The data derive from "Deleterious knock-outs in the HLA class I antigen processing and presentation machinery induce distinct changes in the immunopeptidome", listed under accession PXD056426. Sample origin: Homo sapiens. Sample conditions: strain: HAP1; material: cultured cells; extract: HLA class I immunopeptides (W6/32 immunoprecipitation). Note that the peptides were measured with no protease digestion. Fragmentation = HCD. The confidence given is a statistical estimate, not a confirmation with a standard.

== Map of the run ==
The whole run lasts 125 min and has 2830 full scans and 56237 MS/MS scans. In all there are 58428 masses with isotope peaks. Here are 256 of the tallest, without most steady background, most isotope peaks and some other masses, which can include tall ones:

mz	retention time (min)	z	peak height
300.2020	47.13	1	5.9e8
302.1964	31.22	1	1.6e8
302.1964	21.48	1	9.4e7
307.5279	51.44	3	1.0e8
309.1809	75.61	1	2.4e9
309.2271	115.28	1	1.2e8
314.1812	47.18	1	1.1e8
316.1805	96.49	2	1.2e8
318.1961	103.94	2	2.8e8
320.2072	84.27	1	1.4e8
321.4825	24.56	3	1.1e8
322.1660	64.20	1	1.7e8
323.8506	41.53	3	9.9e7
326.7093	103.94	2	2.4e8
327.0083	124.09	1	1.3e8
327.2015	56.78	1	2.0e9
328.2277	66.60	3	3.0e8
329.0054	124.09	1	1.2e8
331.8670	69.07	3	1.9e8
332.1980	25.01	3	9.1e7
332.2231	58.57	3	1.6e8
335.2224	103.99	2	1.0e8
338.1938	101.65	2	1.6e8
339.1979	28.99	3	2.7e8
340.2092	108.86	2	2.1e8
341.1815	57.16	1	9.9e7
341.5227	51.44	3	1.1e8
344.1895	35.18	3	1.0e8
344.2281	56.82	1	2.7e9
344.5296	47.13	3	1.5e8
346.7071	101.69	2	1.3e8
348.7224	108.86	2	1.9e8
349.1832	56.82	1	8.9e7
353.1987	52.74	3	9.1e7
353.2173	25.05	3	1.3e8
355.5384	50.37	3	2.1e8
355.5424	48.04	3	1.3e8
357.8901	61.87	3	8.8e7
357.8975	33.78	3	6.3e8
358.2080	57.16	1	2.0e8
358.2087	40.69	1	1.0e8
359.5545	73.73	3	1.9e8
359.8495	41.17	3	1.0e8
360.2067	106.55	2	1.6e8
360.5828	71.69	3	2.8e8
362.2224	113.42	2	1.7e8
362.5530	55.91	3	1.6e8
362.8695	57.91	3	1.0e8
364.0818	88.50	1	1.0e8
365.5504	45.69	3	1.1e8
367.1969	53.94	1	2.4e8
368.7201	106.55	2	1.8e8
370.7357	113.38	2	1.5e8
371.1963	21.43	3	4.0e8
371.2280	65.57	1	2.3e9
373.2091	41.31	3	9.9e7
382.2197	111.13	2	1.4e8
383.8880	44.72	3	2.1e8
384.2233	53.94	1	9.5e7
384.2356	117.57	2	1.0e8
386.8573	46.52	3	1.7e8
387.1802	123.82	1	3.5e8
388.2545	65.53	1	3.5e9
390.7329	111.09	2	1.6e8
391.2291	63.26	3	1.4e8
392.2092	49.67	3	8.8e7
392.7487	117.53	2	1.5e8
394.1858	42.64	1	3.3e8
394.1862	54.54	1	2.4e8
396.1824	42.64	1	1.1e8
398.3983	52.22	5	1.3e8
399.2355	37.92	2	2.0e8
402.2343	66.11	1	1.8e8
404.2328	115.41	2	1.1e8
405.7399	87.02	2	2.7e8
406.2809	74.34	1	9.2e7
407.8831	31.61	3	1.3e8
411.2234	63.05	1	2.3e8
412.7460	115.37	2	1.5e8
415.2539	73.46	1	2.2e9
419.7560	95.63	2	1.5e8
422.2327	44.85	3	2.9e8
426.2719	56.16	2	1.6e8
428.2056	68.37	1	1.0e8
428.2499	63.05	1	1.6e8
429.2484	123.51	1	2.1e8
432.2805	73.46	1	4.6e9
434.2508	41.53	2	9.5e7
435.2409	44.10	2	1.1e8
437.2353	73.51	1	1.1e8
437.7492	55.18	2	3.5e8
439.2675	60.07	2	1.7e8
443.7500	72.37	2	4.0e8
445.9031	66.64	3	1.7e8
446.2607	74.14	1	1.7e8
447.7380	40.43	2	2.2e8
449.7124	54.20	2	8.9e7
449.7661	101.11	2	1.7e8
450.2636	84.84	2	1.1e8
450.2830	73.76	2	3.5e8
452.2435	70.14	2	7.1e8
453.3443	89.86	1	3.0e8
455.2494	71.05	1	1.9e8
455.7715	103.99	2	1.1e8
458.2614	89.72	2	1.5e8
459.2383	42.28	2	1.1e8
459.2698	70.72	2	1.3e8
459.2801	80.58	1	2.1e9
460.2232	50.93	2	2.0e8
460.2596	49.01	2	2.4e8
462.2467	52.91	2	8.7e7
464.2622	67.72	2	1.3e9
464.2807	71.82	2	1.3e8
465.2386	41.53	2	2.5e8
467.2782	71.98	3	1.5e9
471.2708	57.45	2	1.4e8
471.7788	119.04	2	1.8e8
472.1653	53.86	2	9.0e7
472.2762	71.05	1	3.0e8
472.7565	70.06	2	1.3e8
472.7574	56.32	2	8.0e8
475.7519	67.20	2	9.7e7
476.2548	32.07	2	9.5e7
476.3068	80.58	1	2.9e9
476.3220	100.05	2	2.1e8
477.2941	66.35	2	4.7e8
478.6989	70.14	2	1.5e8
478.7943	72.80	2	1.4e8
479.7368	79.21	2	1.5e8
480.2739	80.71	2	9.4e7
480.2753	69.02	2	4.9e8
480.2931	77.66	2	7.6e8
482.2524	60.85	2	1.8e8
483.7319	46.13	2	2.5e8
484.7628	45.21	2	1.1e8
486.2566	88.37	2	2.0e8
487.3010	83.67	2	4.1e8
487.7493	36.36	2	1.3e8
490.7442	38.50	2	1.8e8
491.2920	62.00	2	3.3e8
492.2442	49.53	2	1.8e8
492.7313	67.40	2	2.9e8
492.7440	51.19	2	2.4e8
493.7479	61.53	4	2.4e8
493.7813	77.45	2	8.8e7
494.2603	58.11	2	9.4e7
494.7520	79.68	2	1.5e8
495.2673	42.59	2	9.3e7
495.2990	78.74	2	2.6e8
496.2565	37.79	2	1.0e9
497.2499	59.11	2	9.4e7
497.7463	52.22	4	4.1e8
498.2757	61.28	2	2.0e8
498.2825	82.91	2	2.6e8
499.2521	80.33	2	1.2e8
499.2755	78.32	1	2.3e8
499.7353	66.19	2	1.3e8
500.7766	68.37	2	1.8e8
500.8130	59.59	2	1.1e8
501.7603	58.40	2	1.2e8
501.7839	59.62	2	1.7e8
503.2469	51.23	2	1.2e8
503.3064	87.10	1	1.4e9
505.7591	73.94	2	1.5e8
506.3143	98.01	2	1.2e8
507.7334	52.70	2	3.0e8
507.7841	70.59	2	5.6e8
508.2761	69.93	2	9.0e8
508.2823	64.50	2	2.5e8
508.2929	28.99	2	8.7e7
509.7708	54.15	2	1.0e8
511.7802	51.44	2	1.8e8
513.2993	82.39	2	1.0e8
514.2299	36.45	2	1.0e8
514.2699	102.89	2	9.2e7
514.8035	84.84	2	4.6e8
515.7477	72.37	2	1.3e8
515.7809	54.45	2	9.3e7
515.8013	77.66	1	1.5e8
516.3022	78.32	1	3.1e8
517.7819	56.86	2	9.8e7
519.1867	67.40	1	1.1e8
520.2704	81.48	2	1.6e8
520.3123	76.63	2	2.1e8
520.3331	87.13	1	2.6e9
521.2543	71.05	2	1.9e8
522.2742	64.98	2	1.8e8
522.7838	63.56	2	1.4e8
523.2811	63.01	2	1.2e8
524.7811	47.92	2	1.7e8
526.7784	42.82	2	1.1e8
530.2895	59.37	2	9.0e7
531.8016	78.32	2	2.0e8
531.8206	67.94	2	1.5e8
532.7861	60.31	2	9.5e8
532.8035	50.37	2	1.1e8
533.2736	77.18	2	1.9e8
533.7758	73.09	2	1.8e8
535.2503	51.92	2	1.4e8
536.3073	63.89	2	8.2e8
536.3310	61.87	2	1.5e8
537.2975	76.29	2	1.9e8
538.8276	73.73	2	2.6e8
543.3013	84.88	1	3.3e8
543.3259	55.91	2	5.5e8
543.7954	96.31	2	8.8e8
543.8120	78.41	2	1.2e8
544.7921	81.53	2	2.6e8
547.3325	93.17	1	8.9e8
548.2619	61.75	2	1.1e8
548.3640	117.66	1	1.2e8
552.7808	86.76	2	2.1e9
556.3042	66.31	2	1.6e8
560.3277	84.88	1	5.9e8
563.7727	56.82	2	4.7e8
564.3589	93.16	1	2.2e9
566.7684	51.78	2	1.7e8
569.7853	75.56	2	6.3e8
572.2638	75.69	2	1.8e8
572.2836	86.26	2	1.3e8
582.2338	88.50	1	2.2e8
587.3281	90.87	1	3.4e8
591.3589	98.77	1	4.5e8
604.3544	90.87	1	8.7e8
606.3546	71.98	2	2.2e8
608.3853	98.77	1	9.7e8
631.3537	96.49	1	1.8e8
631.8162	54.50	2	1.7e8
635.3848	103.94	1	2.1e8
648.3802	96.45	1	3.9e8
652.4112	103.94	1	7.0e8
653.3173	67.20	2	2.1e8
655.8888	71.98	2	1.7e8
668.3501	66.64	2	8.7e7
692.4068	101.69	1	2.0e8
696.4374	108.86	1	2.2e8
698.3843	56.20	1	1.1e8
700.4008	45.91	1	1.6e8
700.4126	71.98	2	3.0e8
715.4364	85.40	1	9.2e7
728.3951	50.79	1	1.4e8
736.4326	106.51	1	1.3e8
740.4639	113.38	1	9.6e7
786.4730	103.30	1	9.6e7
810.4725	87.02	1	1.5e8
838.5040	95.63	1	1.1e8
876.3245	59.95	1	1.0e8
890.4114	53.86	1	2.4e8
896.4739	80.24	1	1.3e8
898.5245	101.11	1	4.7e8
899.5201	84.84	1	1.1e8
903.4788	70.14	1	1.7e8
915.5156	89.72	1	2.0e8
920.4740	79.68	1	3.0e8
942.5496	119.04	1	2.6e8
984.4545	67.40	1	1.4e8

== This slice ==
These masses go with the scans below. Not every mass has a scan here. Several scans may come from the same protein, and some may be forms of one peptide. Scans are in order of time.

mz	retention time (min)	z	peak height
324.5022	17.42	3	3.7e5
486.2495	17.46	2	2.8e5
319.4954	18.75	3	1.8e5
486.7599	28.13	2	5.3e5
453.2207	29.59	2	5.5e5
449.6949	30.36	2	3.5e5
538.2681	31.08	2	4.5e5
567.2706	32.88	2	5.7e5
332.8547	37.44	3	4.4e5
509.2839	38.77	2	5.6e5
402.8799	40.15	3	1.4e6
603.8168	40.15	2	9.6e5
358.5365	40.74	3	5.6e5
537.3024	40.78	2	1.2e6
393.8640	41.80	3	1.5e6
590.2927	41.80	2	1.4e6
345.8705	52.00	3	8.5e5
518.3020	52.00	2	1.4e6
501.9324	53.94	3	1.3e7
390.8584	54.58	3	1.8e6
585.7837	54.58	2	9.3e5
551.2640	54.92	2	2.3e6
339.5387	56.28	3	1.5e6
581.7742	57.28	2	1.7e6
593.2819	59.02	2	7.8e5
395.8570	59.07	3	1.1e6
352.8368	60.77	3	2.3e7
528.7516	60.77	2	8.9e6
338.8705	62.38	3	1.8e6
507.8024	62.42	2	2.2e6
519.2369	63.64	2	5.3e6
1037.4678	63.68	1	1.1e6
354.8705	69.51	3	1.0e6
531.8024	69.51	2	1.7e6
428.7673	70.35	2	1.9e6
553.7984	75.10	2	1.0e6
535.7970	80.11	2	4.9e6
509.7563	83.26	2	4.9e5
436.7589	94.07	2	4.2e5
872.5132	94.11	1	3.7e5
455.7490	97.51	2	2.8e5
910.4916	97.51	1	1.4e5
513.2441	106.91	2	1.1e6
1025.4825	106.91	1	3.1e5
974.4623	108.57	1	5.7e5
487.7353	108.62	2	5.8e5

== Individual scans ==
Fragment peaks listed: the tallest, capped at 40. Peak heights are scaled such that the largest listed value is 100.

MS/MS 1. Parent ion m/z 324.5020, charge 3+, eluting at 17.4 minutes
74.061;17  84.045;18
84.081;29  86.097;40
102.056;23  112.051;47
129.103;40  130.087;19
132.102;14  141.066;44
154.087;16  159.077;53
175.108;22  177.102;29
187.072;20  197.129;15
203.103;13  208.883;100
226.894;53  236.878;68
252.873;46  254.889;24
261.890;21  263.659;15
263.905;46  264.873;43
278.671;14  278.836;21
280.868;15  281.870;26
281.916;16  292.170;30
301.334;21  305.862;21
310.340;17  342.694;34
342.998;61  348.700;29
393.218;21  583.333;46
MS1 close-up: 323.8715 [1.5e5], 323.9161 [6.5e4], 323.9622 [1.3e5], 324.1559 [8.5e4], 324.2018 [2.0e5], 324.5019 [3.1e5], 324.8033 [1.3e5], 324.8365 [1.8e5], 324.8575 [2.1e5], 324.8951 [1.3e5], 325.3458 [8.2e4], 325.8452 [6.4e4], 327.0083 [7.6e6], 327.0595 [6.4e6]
Annotation:
132.102  y1 +L
263.659  y4++ +HRT
583.333  y5 +G
292.170  y5++
342.694  y6++ +T
393.218  y7++ +T
187.072  b2 +GE
159.077  a2
74.061  imm. T
84.045  imm. E-H2O
86.097  imm. L/I
102.056  imm. E
Likeliest peptide: GETTGHRTL - very high
From: Ubiquinone biosynthesis protein COQ4 homolog, mitochondrial (COQ4, Q9Y3A0)

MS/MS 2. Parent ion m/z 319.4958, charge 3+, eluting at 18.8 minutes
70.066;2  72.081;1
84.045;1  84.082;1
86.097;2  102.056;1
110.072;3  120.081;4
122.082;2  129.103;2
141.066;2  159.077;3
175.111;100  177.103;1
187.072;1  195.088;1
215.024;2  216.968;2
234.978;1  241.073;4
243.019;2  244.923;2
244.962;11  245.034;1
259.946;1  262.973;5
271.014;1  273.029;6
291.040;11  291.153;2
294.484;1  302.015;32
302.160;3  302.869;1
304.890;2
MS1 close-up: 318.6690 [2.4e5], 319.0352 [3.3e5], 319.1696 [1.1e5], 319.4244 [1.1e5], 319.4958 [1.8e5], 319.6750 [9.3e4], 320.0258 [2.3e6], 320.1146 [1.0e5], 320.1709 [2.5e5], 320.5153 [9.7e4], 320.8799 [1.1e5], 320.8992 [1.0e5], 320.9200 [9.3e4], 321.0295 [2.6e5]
Annotation: none
Likeliest peptide: no confident match

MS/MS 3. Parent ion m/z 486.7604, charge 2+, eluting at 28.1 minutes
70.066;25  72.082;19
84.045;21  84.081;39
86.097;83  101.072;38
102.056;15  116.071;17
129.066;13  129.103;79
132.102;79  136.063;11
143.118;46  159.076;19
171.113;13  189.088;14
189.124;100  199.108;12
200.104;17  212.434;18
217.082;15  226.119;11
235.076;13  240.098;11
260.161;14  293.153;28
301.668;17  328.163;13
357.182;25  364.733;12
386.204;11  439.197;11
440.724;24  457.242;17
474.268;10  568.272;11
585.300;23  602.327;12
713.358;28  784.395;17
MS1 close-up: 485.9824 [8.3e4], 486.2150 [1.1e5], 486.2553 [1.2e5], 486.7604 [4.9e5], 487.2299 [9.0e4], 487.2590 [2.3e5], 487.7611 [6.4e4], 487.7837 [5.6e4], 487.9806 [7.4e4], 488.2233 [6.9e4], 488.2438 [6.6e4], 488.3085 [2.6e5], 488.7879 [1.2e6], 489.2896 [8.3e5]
Annotation:
132.102  y1 +L
189.124  y2 +G
260.161  y3 +A
386.204  b3 +KEQ
457.242  b4 +A
585.300  b5 +Q
293.153  b5++
713.358  b6 +Q
357.182  b6++
784.395  b7 +A
171.113  y2-H2O
568.272  b5-NH3
129.066  internal-AG
200.104  internal-QA
328.163  internal-QAQ
84.045  imm. E-H2O
84.081  imm. K-NH3
86.097  imm. L/I
101.072  imm. Q
102.056  imm. E
Likeliest peptide: KEQAQQAGL - very high
From: Elongator complex protein 1 (ELP1, O95163)

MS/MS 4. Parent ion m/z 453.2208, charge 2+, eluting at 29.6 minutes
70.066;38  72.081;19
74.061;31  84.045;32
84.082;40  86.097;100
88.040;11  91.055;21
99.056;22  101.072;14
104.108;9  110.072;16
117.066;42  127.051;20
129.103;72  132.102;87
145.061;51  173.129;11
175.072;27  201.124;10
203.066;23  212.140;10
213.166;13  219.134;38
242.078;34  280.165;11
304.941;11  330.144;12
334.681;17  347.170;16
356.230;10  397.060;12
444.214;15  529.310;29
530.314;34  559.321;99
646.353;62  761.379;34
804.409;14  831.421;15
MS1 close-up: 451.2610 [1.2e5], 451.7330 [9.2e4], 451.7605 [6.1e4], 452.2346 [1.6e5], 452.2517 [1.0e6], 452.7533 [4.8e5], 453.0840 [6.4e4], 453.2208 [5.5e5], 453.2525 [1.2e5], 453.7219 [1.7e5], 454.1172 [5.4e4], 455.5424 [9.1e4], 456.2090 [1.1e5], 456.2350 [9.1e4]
Annotation:
132.102  y1 +L
219.134  y2 +S
559.321  y5 +PRS
280.165  y5++
646.353  y6 +S
761.379  y7 +D
145.061  b2 +GS
201.124  y2-H2O
127.051  b2-H2O
242.078  b3-H2O
117.066  a2
444.214  precursor-H2O++
175.072  internal-SS
203.066  internal-SD
70.066  imm. P
86.097  imm. L/I
88.040  imm. D
Likeliest peptide: GSDSPRSSL - very high
From: Forkhead box protein J3 (FOXJ3, Q9UPW0)

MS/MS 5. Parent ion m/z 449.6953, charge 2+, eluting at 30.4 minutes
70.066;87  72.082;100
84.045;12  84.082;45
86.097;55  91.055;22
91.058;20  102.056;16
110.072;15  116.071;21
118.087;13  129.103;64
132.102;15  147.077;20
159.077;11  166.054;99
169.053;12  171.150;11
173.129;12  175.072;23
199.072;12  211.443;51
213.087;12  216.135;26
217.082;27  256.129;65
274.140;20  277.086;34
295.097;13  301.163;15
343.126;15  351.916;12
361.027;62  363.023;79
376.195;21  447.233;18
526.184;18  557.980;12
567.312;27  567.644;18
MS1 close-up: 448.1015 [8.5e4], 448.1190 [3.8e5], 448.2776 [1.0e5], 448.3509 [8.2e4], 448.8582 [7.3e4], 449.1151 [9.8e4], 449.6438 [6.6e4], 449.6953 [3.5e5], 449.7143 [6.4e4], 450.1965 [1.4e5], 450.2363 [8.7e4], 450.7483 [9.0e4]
Annotation:
166.054  y1 +M[+15.9949]
295.097  y2 +E
526.184  y5 +SGS
175.072  b2 +SS
274.140  b3 +V
277.086  y2-H2O
256.129  b3-H2O
147.077  a2
72.082  imm. V
84.045  imm. E-H2O
102.056  imm. E
Likeliest peptide: SSVVSGSEM[+15.9949] - very high
From: Elongator complex protein 1 (ELP1, O95163)

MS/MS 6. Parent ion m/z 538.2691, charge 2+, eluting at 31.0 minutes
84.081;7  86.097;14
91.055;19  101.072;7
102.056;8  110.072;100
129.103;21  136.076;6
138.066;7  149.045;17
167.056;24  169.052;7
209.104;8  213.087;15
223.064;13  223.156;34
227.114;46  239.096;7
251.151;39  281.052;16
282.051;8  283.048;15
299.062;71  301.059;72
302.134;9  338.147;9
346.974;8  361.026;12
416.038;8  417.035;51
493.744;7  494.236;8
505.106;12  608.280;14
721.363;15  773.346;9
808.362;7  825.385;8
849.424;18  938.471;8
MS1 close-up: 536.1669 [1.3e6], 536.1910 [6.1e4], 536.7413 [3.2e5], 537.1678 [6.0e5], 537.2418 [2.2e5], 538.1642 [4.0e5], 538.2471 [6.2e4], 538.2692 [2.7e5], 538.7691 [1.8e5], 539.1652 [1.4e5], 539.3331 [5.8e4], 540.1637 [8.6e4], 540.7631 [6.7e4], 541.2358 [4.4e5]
Annotation:
227.114  y2 +HA
825.385  y7
938.471  y8 +L
251.151  b2 +HL
494.236  b4 +QD
608.280  b5 +N
721.363  b6 +I
849.424  b7 +Q
493.744  b8++ +H
209.104  y2-H2O
338.147  y3-NH3
808.362  y7-NH3
223.156  a2
86.097  imm. L/I
101.072  imm. Q
110.072  imm. H
Likeliest peptide: HLQDNIQHA - very high
From: Eukaryotic translation initiation factor 3 subunit C-like protein (EIF3CL, B5ME19) (or a close relative)

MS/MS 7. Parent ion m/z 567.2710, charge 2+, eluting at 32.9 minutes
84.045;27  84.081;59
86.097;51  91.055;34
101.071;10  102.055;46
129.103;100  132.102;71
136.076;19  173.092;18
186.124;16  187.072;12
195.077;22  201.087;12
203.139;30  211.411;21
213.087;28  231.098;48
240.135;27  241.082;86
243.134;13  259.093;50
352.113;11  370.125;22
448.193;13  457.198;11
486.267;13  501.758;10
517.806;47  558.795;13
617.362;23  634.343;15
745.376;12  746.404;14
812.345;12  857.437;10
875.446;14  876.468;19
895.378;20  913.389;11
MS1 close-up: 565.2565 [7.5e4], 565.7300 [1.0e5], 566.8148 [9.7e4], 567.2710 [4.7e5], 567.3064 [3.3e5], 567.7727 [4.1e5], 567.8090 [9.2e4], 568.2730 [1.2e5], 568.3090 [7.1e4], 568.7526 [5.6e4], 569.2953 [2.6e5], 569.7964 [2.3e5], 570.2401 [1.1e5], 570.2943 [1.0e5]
Annotation:
132.102  y1 +L
203.139  y2 +A
617.362  y6
746.404  y7 +E
875.446  y8 +E
259.093  b2 +EE
857.437  y8-H2O
241.082  b2-H2O
370.125  b3-H2O
812.345  b7-H2O
913.389  b8-H2O
457.198  b8-H2O++
102.055  a1
231.098  a2
173.092  internal-TA
186.124  internal-GK
187.072  internal-EG
84.045  imm. E-H2O
84.081  imm. K-NH3
86.097  imm. L/I
101.071  imm. Q
Likeliest peptide: EEEEGKQTAL - very high
From: Eukaryotic translation initiation factor 3 subunit C-like protein (EIF3CL, B5ME19) (or a close relative)

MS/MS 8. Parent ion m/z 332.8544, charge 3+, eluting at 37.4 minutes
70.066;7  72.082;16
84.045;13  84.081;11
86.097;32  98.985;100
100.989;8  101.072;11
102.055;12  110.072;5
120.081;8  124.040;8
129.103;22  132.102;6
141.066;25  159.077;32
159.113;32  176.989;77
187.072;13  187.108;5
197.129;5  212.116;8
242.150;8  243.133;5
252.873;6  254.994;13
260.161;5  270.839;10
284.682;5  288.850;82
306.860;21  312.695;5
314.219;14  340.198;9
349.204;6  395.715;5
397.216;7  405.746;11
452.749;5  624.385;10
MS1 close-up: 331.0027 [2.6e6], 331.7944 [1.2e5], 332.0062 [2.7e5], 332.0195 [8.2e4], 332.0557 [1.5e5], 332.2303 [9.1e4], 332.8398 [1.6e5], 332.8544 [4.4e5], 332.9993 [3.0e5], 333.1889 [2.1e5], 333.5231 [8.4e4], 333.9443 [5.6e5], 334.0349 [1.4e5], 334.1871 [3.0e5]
Annotation:
132.102  y1 +L
260.161  y2 +Q
397.216  y3 +H
624.385  y5 +KV
312.695  y5++
405.746  y7++ +SV
187.072  b2 +GE
242.150  y2-H2O
243.133  y2-NH3
159.077  a2
72.082  imm. V
84.045  imm. E-H2O
84.081  imm. K-NH3
86.097  imm. L/I
101.072  imm. Q
102.055  imm. E
110.072  imm. H
Likeliest peptide: GESVKVHQL - very high
From: Regulator of nonsense transcripts 2 (UPF2, Q9HAU5)

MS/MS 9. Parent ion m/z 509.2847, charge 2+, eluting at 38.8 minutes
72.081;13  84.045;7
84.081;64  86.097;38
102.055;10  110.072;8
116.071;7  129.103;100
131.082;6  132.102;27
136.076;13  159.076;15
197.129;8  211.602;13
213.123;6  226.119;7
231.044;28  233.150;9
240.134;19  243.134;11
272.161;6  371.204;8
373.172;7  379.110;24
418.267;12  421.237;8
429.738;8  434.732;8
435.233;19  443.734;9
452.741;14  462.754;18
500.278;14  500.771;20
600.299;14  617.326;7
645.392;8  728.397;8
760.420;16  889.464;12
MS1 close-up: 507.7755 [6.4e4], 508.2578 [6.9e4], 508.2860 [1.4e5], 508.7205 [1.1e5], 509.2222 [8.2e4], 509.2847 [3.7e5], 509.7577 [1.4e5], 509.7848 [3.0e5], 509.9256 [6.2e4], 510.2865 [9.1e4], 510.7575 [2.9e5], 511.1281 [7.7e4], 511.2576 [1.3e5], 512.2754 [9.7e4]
Annotation:
132.102  y1 +L
233.150  y2 +T
418.267  y4 +KG
645.392  y7 +GGL
760.420  y8 +D
889.464  y9 +E
373.172  b3 +KED
600.299  b6 +GGL
728.397  b7 +K
443.734  b9++ +GT
272.161  y3-H2O
240.134  b2-H2O
434.732  b9-H2O++
500.278  precursor-H2O++
500.771  precursor-NH3++
84.045  imm. E-H2O
84.081  imm. K-NH3
86.097  imm. L/I
102.055  imm. E
Likeliest peptide: KEDGGLKGTL - very high
From: Neurite extension and migration factor (NEXMIF, Q5QGS0)

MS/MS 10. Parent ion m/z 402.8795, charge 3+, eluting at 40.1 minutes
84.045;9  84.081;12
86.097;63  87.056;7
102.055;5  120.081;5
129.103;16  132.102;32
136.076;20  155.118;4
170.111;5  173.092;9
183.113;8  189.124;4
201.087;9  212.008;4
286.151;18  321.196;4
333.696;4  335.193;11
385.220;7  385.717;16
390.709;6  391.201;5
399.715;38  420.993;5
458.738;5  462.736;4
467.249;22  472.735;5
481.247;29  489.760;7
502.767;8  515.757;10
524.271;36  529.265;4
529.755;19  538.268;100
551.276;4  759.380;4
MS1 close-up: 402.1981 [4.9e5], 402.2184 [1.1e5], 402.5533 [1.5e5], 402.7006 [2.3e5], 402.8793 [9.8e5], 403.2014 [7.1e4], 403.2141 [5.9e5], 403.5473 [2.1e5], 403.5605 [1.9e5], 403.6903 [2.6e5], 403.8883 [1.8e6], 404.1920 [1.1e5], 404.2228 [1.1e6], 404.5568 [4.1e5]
Annotation:
132.102  y1 +L
286.151  b2 +RE
385.220  b3 +V
335.193  b5++ +QR
399.715  b6++ +E
481.247  b7++ +Y
538.268  b8++ +N
390.709  b6-H2O++
391.201  b6-NH3++
472.735  b7-NH3++
529.265  b8-H2O++
529.755  b8-NH3++
84.045  imm. E-H2O
86.097  imm. L/I
87.056  imm. N
102.055  imm. E
136.076  imm. Y
Likeliest peptide: REVQREYNL - very high
From: FAS-associated factor 1 (FAF1, Q9UNN5)

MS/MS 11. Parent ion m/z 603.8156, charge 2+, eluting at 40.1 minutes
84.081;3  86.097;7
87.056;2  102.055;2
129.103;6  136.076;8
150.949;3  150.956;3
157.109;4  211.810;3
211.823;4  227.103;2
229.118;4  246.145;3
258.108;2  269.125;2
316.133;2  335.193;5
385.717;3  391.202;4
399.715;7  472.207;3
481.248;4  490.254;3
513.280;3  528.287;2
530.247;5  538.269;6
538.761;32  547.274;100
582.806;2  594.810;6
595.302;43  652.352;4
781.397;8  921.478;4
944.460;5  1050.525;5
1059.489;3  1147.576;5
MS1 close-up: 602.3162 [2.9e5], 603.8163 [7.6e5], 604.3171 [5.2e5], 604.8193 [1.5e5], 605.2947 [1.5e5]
Same neutral mass as scan 10, at another charge and at about the same time. The peaks in common include that scan's b5++, b6++, b7++ and b8++.
Annotation:
246.145  y2 +NL
921.478  y7
1050.525  y8 +E
513.280  b4
335.193  b5++ +R
399.715  b6++ +E
481.248  b7++ +Y
538.269  b8++ +N
229.118  y2-NH3
269.125  b2-NH3
652.352  b5-NH3
781.397  b6-NH3
391.202  b6-NH3++
944.460  b7-NH3
594.810  precursor-H2O++
595.302  precursor-NH3++
86.097  imm. L/I
87.056  imm. N
102.055  imm. E
136.076  imm. Y
Likeliest peptide: REVQREYNL - very high
From: FAS-associated factor 1 (FAF1, Q9UNN5)

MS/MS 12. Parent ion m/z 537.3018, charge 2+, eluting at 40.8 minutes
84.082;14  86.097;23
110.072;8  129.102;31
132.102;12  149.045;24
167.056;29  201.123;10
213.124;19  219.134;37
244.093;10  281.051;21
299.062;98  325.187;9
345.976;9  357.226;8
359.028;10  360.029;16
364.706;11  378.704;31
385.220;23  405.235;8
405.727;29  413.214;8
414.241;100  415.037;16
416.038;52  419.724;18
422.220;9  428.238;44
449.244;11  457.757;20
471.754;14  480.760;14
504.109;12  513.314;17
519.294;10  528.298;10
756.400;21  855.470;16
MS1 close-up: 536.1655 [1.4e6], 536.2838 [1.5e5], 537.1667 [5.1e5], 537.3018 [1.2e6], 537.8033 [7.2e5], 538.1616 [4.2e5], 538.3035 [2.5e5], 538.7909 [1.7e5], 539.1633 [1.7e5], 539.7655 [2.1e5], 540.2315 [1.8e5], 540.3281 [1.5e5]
Annotation:
132.102  y1 +L
219.134  y2 +S
385.220  b3 +REV
513.314  b4 +K
756.400  b6 +NE
378.704  b6++
855.470  b7 +V
428.238  b7++
471.754  b8++ +S
201.123  y2-H2O
419.724  b7-NH3++
357.226  a3
528.298  precursor-H2O++
84.082  imm. K-NH3
86.097  imm. L/I
Likeliest peptide: REVKNEVSL - very high
From: Elongator complex protein 1 (ELP1, O95163)

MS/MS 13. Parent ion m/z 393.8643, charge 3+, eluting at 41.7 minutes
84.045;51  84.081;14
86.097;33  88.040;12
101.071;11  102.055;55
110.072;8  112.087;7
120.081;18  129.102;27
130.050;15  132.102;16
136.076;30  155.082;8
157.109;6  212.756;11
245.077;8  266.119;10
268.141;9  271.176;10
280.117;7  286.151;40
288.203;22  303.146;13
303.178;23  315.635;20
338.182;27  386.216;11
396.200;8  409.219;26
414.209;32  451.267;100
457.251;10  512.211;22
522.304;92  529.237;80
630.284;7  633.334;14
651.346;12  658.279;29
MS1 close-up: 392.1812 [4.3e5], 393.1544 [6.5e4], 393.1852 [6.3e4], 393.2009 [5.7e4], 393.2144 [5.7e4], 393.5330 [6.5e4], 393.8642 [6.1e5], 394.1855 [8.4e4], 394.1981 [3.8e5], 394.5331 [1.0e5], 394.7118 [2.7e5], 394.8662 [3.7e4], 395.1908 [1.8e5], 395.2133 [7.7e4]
Annotation:
132.102  y1 +L
288.203  y2 +R
451.267  y3 +Y
522.304  y4 +A
651.346  y5 +E
286.151  b2 +RE
414.209  b3 +Q
529.237  b4 +D
658.279  b5 +E
271.176  y2-NH3
633.334  y5-H2O
268.141  b2-H2O
396.200  b3-H2O
512.211  b4-NH3
386.216  a3
630.284  a5
245.077  internal-DE
84.045  imm. E-H2O
86.097  imm. L/I
88.040  imm. D
101.071  imm. Q
102.055  imm. E
112.087  imm. R-NH3
136.076  imm. Y
Likeliest peptide: REQDEAYRL - very high
From: FAS-associated factor 1 (FAF1, Q9UNN5)

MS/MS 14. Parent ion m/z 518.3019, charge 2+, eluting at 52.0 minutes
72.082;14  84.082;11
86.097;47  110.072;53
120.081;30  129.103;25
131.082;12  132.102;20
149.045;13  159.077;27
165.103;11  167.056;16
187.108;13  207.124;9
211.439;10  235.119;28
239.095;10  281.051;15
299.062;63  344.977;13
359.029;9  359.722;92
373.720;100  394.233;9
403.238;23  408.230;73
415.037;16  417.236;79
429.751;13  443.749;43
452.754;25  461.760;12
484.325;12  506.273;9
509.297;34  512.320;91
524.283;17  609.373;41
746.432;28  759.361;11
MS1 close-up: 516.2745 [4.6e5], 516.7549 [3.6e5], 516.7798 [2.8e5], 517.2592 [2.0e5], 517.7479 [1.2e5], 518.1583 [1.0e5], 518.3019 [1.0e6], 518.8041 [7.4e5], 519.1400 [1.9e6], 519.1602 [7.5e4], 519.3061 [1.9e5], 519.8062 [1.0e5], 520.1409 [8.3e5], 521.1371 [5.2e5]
Annotation:
132.102  y1 +L
524.283  y5
512.320  b4
609.373  b5 +P
746.432  b6 +H
373.720  b6++
417.236  b7++ +S
452.754  b8++ +A
506.273  y5-H2O
408.230  b7-H2O++
443.749  b8-H2O++
484.325  a4
509.297  precursor-H2O++
131.082  internal-SA-CO
159.077  internal-SA
207.124  internal-PH-CO
235.119  internal-PH
86.097  imm. L/I
110.072  imm. H
Likeliest peptide: RILEPHSAL - very high
From: Arginine vasopressin-induced protein 1 (AVPI1, Q5T686)

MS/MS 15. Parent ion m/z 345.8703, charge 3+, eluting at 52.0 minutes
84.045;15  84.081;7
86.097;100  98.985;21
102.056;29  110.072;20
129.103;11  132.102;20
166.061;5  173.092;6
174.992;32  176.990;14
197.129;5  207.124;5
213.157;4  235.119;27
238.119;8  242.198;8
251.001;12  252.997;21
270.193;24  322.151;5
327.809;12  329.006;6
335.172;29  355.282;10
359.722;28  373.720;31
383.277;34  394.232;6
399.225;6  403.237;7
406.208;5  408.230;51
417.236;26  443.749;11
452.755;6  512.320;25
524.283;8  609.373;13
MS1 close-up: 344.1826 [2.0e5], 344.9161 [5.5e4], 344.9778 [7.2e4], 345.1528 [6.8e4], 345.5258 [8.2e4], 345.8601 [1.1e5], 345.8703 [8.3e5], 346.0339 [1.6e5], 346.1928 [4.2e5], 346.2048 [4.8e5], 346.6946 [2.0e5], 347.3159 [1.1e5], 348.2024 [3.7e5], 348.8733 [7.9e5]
The same neutral mass as scan 14, in a different charge state and at about the same time. Recurring here: scan 14's b4, b5, b6++, b7++, b8++, y1 and y5.
Annotation:
132.102  y1 +L
524.283  y5
270.193  b2 +RI
383.277  b3 +L
512.320  b4 +E
609.373  b5 +P
373.720  b6++ +H
417.236  b7++ +S
452.755  b8++ +A
408.230  b7-H2O++
443.749  b8-H2O++
242.198  a2
355.282  a3
207.124  internal-PH-CO
235.119  internal-PH
322.151  internal-PHS
84.045  imm. E-H2O
86.097  imm. L/I
102.056  imm. E
110.072  imm. H
Likeliest peptide: RILEPHSAL - very high
From: Arginine vasopressin-induced protein 1 (AVPI1, Q5T686)

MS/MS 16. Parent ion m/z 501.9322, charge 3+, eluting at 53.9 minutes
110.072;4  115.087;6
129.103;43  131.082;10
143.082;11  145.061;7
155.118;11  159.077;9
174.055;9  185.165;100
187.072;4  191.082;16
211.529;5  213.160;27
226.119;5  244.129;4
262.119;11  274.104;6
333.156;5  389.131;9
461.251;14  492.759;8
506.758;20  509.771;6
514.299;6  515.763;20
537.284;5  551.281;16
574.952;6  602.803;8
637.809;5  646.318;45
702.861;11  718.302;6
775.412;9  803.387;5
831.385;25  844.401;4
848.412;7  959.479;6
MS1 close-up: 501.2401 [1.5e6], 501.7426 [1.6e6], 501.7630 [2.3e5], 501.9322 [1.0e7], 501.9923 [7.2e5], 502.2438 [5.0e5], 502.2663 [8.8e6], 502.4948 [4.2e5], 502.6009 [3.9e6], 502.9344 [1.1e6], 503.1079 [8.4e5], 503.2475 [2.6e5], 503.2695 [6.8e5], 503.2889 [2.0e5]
Annotation: none
Likeliest peptide: no reliable match

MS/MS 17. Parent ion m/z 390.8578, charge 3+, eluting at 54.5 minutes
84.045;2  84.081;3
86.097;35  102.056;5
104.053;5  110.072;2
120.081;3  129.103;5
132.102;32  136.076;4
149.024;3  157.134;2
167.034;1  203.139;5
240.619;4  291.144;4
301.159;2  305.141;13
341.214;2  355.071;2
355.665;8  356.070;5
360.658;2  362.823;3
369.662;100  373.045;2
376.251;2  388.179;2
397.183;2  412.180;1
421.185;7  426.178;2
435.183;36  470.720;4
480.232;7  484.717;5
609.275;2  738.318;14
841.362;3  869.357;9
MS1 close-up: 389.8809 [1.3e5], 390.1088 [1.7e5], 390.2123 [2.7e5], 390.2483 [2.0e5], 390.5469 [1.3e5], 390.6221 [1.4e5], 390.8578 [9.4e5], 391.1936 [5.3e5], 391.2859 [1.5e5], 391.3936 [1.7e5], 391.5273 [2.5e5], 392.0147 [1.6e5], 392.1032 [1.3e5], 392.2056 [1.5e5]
Annotation:
132.102  y1 +L
203.139  y2 +A
480.232  b4
240.619  b4++
609.275  b5 +E
305.141  b5++
738.318  b6 +E
369.662  b6++
869.357  b7 +M
435.183  b7++
484.717  b8++ +V
360.658  b6-H2O++
426.178  b7-H2O++
841.362  a7
84.045  imm. E-H2O
86.097  imm. L/I
102.056  imm. E
104.053  imm. M
110.072  imm. H
Likeliest peptide: REGHEEMVAL - very high
From: Ankyrin repeat and KH domain-containing protein 1 (ANKHD1, Q8IWZ3) (or a close relative)

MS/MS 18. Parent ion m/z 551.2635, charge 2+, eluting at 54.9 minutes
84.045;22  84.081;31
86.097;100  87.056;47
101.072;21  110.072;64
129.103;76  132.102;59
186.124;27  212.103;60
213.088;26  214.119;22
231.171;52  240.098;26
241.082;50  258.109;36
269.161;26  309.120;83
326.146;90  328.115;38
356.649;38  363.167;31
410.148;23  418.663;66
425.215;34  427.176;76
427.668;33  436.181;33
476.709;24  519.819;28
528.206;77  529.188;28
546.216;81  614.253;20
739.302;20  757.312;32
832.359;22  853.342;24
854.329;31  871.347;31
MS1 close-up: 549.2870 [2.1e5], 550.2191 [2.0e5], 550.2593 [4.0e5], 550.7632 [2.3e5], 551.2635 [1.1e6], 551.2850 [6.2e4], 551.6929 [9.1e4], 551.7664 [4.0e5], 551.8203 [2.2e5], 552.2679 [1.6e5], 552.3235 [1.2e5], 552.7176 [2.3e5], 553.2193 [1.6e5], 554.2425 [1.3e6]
Annotation:
132.102  y1 +L
231.171  y2 +V
258.109  b2 +QE
546.216  b5 +SSN
757.312  b7 +PN
240.098  b2-H2O
241.082  b2-NH3
328.115  b3-NH3
528.206  b5-H2O
529.188  b5-NH3
739.302  b7-H2O
853.342  b8-H2O
854.329  b8-NH3
101.072  a1
186.124  internal-NV-CO
212.103  internal-NP
214.119  internal-NV
326.146  internal-NPN
425.215  internal-PNNV
84.045  imm. E-H2O
86.097  imm. L/I
87.056  imm. N
Likeliest peptide: QESSNPNNVL - very high
From: Phosphoribosylformylglycinamidine synthase (PFAS, O15067)

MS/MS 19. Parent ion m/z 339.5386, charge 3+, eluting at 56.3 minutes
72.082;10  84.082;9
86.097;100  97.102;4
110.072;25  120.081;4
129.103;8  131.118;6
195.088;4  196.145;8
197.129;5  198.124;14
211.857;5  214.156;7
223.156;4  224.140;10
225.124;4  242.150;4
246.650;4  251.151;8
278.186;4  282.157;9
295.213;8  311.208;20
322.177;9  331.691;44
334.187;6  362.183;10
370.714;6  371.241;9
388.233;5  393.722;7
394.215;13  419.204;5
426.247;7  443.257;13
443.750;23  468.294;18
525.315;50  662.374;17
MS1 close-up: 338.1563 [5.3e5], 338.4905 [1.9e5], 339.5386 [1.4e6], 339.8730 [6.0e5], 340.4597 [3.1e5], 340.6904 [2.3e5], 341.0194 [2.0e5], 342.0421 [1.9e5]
Annotation:
371.241  y3 +PRV
468.294  y4 +P
525.315  y5 +G
662.374  y6 +H
331.691  y6++
388.233  y7++ +L
242.150  b2 +IQ
246.650  b4++ +LH
443.750  y8-NH3++
224.140  b2-H2O
225.124  b2-NH3
214.156  a2
195.088  internal-HG
223.156  internal-LH-CO
251.151  internal-LH
72.082  imm. V
86.097  imm. L/I
110.072  imm. H
Likeliest peptide: IQLHGPPRV - very high
From: Basigin (BSG, P35613)

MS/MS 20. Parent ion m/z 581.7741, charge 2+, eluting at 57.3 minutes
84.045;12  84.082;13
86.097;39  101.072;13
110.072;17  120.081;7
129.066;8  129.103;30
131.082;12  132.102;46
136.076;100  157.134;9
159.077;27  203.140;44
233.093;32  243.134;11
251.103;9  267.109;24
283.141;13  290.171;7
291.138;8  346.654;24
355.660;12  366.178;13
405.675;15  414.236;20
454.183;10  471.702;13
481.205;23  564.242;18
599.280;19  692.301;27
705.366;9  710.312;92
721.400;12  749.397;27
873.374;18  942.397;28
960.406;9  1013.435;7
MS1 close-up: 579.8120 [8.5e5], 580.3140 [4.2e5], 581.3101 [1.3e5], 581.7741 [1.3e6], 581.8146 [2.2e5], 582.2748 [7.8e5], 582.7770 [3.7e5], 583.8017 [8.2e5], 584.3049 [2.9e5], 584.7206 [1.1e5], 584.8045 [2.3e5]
Annotation:
132.102  y1 +L
203.140  y2 +A
290.171  y3 +S
267.109  b2 +HE
366.178  b3 +V
481.205  b4 +D
710.312  b6 +TQ
355.660  b6++
873.374  b7 +Y
960.406  b8 +S
564.242  b5-H2O
692.301  b6-H2O
346.654  b6-H2O++
942.397  b8-H2O
471.702  b8-H2O++
1013.435  b9-H2O
131.082  internal-SA-CO
159.077  internal-SA
233.093  internal-YS-H2O
251.103  internal-YS
84.045  imm. E-H2O
86.097  imm. L/I
101.072  imm. Q
110.072  imm. H
136.076  imm. Y
Likeliest peptide: HEVDTQYSAL - very high
From: Cerebellar degeneration-related protein 2 (CDR2, Q01850)

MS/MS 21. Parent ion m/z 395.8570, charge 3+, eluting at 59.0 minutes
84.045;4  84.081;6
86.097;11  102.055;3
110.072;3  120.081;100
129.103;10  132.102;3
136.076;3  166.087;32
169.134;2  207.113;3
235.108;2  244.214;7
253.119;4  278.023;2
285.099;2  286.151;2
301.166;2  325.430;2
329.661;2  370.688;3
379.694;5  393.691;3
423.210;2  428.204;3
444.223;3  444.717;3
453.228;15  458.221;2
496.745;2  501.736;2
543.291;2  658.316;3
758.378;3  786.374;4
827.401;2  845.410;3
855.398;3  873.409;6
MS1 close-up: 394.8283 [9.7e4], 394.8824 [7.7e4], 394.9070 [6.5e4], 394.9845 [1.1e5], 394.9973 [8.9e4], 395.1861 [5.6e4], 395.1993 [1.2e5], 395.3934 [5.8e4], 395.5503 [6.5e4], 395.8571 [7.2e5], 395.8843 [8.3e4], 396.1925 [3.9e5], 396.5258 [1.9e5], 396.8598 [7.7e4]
Annotation:
166.087  y1 +F
253.119  y2 +S
286.151  b2 +RE
543.291  b4 +KE
658.316  b5 +D
329.661  b5++
786.374  b7 +GA
393.691  b7++
235.108  y2-H2O
458.221  b8-H2O++
501.736  b9-H2O++
758.378  a7
84.045  imm. E-H2O
84.081  imm. K-NH3
102.055  imm. E
120.081  imm. F
Likeliest peptide: REKEDGAFSF - very high
From: Sorting nexin-17 (SNX17, Q15036)

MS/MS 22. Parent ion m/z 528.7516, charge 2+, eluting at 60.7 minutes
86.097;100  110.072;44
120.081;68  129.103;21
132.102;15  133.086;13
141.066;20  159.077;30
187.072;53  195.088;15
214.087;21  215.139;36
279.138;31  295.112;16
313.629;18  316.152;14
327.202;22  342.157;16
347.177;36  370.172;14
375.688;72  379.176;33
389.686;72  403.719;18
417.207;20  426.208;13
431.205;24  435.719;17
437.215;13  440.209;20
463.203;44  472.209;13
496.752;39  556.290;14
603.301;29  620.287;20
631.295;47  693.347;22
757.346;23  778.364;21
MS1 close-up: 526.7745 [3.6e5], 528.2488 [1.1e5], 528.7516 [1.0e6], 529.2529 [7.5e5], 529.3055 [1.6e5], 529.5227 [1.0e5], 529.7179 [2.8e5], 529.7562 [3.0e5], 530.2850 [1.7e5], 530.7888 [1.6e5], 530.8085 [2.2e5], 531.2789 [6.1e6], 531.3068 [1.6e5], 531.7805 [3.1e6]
Annotation:
132.102  y1 +L
279.138  y2 +M[+15.9949]
426.208  y3 +F
620.287  y5 +GH
757.346  y6 +H
379.176  y6++
435.719  y7++ +L
187.072  b2 +GE
437.215  b4 +LH
631.295  b6 +GH
316.152  b6++
778.364  b7 +F
389.686  b7++
463.203  b8++ +M[+15.9949]
215.139  y2-CH4SO
556.290  y5-CH4SO
693.347  y6-CH4SO
347.177  y6-CH4SO++
403.719  y7-CH4SO++
159.077  a2
603.301  a6
496.752  precursor-CH4SO++
195.088  internal-HG
295.112  internal-FM[+15.9949]
342.157  internal-GHF
86.097  imm. L/I
110.072  imm. H
120.081  imm. F
Likeliest peptide: GELHGHFM[+15.9949]L - very high
From: Zinc finger protein 428 (ZNF428, Q96B54)

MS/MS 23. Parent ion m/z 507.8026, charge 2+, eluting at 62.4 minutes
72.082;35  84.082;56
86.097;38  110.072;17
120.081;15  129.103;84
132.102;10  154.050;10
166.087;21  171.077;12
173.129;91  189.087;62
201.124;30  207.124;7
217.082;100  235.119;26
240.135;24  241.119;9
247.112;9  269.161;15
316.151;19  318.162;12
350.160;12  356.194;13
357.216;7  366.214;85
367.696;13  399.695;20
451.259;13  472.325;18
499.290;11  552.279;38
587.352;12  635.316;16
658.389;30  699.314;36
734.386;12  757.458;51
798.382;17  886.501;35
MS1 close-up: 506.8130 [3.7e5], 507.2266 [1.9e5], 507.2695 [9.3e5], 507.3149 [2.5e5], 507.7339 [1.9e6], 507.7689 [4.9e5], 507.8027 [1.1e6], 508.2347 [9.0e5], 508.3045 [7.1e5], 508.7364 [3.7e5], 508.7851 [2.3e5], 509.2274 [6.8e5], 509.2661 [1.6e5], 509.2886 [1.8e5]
Annotation:
132.102  y1 +L
472.325  y4 +AIR
587.352  y5 +D
658.389  y6 +A
757.458  y7 +V
886.501  y8 +E
357.216  b3 +KEV
240.135  b2-H2O
241.119  b2-NH3
499.290  precursor-NH3++
72.082  imm. V
84.082  imm. K-NH3
86.097  imm. L/I
Likeliest peptide: KEVADAIRL - very high
From: 45 kDa calcium-binding protein (SDF4, Q9BRK5)
Likely co-fragmented peptide: SEVM[+15.9949]GEPHL, charge 2, m/z 507.73; its peaks: b2 217.082, y2 269.161, b3 316.151, y3 366.214, y5 552.279, y6 699.314, y7 798.382

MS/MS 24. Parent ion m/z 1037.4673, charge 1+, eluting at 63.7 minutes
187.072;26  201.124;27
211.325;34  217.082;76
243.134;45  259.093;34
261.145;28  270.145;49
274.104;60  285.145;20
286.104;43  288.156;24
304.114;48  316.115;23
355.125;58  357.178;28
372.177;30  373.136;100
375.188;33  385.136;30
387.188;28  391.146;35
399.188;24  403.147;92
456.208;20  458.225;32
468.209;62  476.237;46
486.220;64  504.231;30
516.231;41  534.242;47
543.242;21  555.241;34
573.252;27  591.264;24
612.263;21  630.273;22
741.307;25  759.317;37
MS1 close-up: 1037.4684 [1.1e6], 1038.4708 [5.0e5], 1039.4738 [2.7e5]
Annotation:
261.145  y2 +EL
534.242  y5 +SGE
217.082  b2 +SE
304.114  b3 +S
391.146  b4 +S
504.231  b5 +L
591.264  b6 +S
243.134  y2-H2O
372.177  y3-H2O
516.231  y5-H2O
486.220  b5-H2O
573.252  b6-H2O
630.273  b7-H2O
759.317  b8-H2O
476.237  a5
270.145  internal-SSL-H2O
274.104  internal-SGE
288.156  internal-SSL
316.115  internal-GEE
375.188  internal-SSLS
387.188  internal-LSGE
403.147  internal-SGEE
Likeliest peptide: SESSLSGEEL - very high
From: Eukaryotic translation initiation factor 3 subunit C-like protein (EIF3CL, B5ME19) (or a close relative)

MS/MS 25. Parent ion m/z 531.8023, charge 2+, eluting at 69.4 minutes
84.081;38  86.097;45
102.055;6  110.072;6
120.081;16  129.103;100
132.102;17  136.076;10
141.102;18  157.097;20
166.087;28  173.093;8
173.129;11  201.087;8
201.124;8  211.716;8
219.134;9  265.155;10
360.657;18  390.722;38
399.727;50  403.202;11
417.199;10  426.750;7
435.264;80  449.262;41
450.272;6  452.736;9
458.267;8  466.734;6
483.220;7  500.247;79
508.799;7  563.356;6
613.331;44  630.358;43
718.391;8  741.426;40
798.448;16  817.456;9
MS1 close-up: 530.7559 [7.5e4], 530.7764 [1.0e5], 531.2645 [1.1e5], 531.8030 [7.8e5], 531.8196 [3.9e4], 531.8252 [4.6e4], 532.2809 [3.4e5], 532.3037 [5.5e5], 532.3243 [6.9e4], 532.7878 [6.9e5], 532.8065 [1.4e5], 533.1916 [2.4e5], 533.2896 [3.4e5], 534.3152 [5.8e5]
Annotation:
166.087  y1 +F
265.155  y2 +V
450.272  y4 +KG
563.356  y5 +I
500.247  b4
613.331  b5 +I
741.426  b6 +K
798.448  b7 +G
399.727  b7++
449.262  b8++ +V
483.220  b4-NH3
390.722  b7-H2O++
129.103  internal-GV-CO
157.097  internal-GV
84.081  imm. K-NH3
86.097  imm. L/I
102.055  imm. E
120.081  imm. F
Likeliest peptide: REVDIKGVF - very high
From: Sorbitol dehydrogenase (SORD, Q00796)

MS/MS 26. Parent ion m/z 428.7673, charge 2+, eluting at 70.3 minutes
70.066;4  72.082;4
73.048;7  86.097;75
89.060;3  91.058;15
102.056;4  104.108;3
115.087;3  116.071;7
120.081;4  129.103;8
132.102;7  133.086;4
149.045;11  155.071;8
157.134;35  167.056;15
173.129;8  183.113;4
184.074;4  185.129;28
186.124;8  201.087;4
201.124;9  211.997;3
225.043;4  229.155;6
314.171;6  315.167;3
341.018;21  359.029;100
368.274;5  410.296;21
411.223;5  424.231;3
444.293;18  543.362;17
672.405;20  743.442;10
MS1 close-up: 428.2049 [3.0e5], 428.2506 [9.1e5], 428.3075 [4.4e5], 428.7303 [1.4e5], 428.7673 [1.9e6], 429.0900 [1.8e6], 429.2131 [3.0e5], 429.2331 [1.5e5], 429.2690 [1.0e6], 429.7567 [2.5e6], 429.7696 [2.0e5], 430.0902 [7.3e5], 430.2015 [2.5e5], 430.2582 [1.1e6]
Annotation:
132.102  y1 +L
444.293  y4 +GRV
543.362  y5 +V
672.405  y6 +E
743.442  y7 +A
185.129  b2 +LA
314.171  b3 +E
157.134  a2
201.087  internal-AE
72.082  imm. V
86.097  imm. L/I
102.056  imm. E
Likeliest peptide: LAEVGRVL - high
From: eEF1A lysine and N-terminal methyltransferase (METTL13, Q8N6R0)

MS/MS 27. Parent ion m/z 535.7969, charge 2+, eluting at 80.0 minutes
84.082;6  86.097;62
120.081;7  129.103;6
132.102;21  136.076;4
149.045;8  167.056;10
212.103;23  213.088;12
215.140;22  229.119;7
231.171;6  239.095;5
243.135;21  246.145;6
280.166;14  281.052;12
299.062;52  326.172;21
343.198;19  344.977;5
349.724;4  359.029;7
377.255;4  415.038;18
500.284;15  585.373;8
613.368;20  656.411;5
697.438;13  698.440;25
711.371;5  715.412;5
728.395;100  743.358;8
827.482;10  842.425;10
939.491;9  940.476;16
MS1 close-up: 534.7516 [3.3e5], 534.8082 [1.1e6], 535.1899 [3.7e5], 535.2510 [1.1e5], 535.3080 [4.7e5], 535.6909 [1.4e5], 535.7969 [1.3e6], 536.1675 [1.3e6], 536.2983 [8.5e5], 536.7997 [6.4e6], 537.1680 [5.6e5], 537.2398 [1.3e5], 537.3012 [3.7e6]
Annotation:
132.102  y1 +L
246.145  y2 +N
343.198  y3 +P
500.284  b4
613.368  b5 +L
728.395  b6 +D
939.491  b8 +PN
229.119  y2-NH3
326.172  y3-NH3
711.371  b6-NH3
585.373  a5
212.103  internal-PN
213.088  internal-DP
215.140  internal-TI
86.097  imm. L/I
Likeliest peptide: RETILDPNL - very high
From: Neuron navigator 1 (NAV1, Q8NEY1)

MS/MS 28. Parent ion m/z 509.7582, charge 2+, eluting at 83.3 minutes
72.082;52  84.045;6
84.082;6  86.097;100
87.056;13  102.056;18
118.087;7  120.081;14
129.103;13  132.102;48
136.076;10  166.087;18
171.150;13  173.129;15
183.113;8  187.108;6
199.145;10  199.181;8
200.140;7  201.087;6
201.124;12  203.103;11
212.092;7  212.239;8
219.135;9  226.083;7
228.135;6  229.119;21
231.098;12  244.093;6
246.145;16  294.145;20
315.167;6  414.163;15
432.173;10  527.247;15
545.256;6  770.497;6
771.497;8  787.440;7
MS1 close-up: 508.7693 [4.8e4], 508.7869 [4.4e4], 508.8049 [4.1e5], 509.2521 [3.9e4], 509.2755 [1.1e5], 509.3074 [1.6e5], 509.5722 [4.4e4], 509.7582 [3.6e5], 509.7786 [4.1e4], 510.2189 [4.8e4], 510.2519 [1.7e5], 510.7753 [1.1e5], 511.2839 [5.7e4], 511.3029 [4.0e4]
Annotation:
132.102  y1 +L
246.145  y2 +N
244.093  b3 +EGG
432.173  b5 +TS
545.256  b6 +I
228.135  y2-H2O
229.119  y2-NH3
226.083  b3-H2O
414.163  b5-H2O
527.247  b6-H2O
102.056  a1
173.129  internal-SI-CO
183.113  internal-SI-H2O
201.124  internal-SI
84.045  imm. E-H2O
86.097  imm. L/I
87.056  imm. N
Likeliest peptide: EGGTSILDNL - low or TENSIVENL - low
More than one sequence is compatible with the scan.

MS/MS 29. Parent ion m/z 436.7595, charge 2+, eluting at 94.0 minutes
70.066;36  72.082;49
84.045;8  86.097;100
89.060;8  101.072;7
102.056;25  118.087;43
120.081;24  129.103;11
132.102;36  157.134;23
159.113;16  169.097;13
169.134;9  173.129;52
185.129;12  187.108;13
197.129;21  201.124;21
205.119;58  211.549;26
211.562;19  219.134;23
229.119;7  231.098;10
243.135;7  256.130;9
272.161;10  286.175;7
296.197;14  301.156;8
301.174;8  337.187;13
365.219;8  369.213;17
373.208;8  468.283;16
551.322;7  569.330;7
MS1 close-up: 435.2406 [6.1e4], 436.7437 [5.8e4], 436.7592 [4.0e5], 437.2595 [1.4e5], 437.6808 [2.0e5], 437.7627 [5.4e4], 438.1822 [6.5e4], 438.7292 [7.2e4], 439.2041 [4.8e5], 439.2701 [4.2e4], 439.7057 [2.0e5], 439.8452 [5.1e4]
Annotation:
118.087  y1 +V
205.119  y2 +S
201.124  b2 +TV
369.213  b4 +PA
468.283  b5 +V
569.330  b6 +T
187.108  y2-H2O
286.175  y3-H2O
551.322  b6-H2O
173.129  a2
169.097  internal-PA
169.134  internal-VP-CO
197.129  internal-VP
272.161  internal-AVT
70.066  imm. P
72.082  imm. V
Likeliest peptide: TVPAVTVSV - very high
From: Microtubule-actin cross-linking factor 1, isoforms 6/7 (MACF1, O94854)

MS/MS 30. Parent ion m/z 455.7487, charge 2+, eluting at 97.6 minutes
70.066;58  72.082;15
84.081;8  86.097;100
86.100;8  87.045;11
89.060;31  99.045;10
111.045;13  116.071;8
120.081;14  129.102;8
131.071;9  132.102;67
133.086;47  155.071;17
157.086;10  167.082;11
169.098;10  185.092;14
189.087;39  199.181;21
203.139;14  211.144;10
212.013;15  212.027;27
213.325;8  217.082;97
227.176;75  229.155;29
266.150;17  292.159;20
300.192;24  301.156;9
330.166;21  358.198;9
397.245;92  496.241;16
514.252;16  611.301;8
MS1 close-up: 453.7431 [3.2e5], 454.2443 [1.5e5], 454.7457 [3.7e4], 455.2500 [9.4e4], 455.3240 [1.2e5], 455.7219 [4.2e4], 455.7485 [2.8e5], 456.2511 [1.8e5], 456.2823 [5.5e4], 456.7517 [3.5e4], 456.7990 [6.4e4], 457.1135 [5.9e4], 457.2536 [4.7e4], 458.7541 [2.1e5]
Annotation:
132.102  y1 +L
203.139  y2 +A
300.192  y3 +P
397.245  y4 +P
217.082  b2 +SE
330.166  b3 +L
514.252  b5 +PS
611.301  b6 +P
496.241  b5-H2O
189.087  a2
167.082  internal-PS-H2O
169.098  internal-PA
185.092  internal-PS
211.144  internal-LP
266.150  internal-PPA
70.066  imm. P
86.097  imm. L/I
Likeliest peptide: SELPSPPAL - very high
From: Neuron navigator 1 (NAV1, Q8NEY1)

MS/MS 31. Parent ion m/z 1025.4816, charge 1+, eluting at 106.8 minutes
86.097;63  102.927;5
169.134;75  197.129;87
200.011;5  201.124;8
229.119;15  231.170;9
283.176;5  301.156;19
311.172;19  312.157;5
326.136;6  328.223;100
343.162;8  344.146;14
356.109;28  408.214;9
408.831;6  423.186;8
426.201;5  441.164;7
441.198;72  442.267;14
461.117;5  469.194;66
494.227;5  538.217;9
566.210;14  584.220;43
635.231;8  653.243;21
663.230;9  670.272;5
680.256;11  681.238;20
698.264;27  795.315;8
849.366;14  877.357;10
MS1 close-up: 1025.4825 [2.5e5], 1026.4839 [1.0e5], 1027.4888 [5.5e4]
Annotation:
231.170  y2 +VL
328.223  y3 +P
442.267  y4 +N
356.109  b3 +[-17.0265]-QED
469.194  b4 +L
584.220  b5 +D
698.264  b6 +N
795.315  b7 +P
566.210  b5-H2O
680.256  b6-H2O
681.238  b6-NH3
877.357  b8-NH3
441.198  a4
670.272  a6
169.134  internal-PV-CO
197.129  internal-PV
201.124  internal-DL-CO
229.119  internal-DL
311.172  internal-NPV
343.162  internal-LDN
344.146  internal-DLD
426.201  internal-DNPV
86.097  imm. L/I
Likeliest peptide: [-17.0265]-QEDLDNPVL - very high
From: Ankyrin repeat and KH domain-containing protein 1 (ANKHD1, Q8IWZ3)

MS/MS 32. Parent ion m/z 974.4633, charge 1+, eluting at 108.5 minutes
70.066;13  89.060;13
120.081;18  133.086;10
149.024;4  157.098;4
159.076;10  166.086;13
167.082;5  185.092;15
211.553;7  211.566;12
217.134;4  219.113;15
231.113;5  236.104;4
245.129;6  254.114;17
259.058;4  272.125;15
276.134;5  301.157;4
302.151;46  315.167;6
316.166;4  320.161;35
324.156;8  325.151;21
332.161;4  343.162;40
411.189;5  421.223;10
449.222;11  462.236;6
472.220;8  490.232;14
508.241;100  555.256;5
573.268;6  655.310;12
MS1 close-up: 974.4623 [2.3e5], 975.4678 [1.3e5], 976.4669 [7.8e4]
Annotation:
166.086  y1 +F
324.156  y3 +SA
411.189  y4 +S
508.241  y5 +P
655.310  y6 +F
219.113  b2 +FA
320.161  b3 +T
490.232  y5-H2O
449.222  b4-H2O
157.098  internal-PS-CO
159.076  internal-SA
167.082  internal-PS-H2O
185.092  internal-PS
217.134  internal-FP-CO
245.129  internal-FP
254.114  internal-PSS-H2O
272.125  internal-PSS
332.161  internal-FPS
343.162  internal-PSSA
70.066  imm. P
120.081  imm. F
Likeliest peptide: FATFPSSAF - very high
From: Dynactin subunit 1 (DCTN1, Q14203)

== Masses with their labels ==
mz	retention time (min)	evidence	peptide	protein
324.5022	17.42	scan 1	GETTGHRTL	COQ4
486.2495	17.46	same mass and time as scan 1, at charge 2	GETTGHRTL	COQ4
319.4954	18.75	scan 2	no label	-
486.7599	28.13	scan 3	KEQAQQAGL	ELP1
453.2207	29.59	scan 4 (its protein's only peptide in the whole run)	GSDSPRSSL	FOXJ3 (rests on one peptide)
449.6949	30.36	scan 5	SSVVSGSEM[+15.9949]	ELP1
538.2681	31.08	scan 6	HLQDNIQHA	EIF3CL (or a close relative)
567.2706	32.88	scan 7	EEEEGKQTAL	EIF3CL (or a close relative)
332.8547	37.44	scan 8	GESVKVHQL	UPF2
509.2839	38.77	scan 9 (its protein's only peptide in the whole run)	KEDGGLKGTL	NEXMIF (rests on one peptide)
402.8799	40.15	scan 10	REVQREYNL	FAF1
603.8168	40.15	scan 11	REVQREYNL	FAF1
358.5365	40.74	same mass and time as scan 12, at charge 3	REVKNEVSL	ELP1
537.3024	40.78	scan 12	REVKNEVSL	ELP1
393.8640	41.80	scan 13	REQDEAYRL	FAF1
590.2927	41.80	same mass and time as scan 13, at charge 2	REQDEAYRL	FAF1
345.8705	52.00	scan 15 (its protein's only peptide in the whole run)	RILEPHSAL	AVPI1 (rests on one peptide)
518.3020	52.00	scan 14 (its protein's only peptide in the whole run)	RILEPHSAL	AVPI1 (rests on one peptide)
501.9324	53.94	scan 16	no label	-
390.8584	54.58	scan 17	REGHEEMVAL	ANKHD1 (or a close relative)
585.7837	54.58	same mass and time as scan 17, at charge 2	REGHEEMVAL	ANKHD1 (or a close relative)
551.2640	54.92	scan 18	QESSNPNNVL	PFAS
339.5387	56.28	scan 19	IQLHGPPRV	BSG
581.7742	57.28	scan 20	HEVDTQYSAL	CDR2
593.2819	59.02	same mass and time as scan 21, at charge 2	REKEDGAFSF	SNX17
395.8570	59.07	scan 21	REKEDGAFSF	SNX17
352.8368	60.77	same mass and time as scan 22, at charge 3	GELHGHFM[+15.9949]L	ZNF428
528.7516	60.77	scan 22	GELHGHFM[+15.9949]L	ZNF428
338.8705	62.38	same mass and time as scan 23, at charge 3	KEVADAIRL	SDF4
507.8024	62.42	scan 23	KEVADAIRL	SDF4
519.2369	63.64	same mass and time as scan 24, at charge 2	SESSLSGEEL	EIF3CL (or a close relative)
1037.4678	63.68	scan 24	SESSLSGEEL	EIF3CL (or a close relative)
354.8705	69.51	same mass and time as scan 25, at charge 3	REVDIKGVF	SORD
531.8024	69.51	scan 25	REVDIKGVF	SORD
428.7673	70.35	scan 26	LAEVGRVL	METTL13
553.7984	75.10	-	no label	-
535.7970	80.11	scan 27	RETILDPNL	NAV1
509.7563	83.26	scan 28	EGGTSILDNL (only a guess)	-
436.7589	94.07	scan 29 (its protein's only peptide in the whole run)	TVPAVTVSV	MACF1 (rests on one peptide)
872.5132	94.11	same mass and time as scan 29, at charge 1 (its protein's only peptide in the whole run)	TVPAVTVSV	MACF1 (rests on one peptide)
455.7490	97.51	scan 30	SELPSPPAL	NAV1
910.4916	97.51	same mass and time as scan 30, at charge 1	SELPSPPAL	NAV1
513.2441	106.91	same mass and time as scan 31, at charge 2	[-17.0265]-QEDLDNPVL	ANKHD1
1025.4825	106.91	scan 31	[-17.0265]-QEDLDNPVL	ANKHD1
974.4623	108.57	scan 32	FATFPSSAF	DCTN1
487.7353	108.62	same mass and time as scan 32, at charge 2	FATFPSSAF	DCTN1

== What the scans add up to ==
- Scans 3, 5 and 12: 3 peptides of Elongator complex protein 1 (ELP1, O95163). These scans cover residues 49-57, 1145-1153 and 1170-1178 of its 1332 residues.
- Scans 6, 7 and 24: 3 peptides of Eukaryotic translation initiation factor 3 subunit C-like protein (EIF3CL, B5ME19). These scans cover residues 13-22, 243-252 and 594-602 of its 914 residues. Each could also come from a close relative.
- Scans 10, 11 and 13: 2 peptides of FAS-associated factor 1 (FAF1, Q9UNN5). These scans cover residues 201-209 and 509-517 of its 650 residues.
- Scans 17 and 31: 2 peptides of Ankyrin repeat and KH domain-containing protein 1 (ANKHD1, Q8IWZ3). These scans cover residues 110-118 and 480-489 of its 2542 residues. 1 of the peptides could also come from a close relative.
- Scans 27 and 30: 2 peptides of Neuron navigator 1 (NAV1, Q8NEY1). These scans cover residues 977-985 and 1865-1873 of its 1877 residues.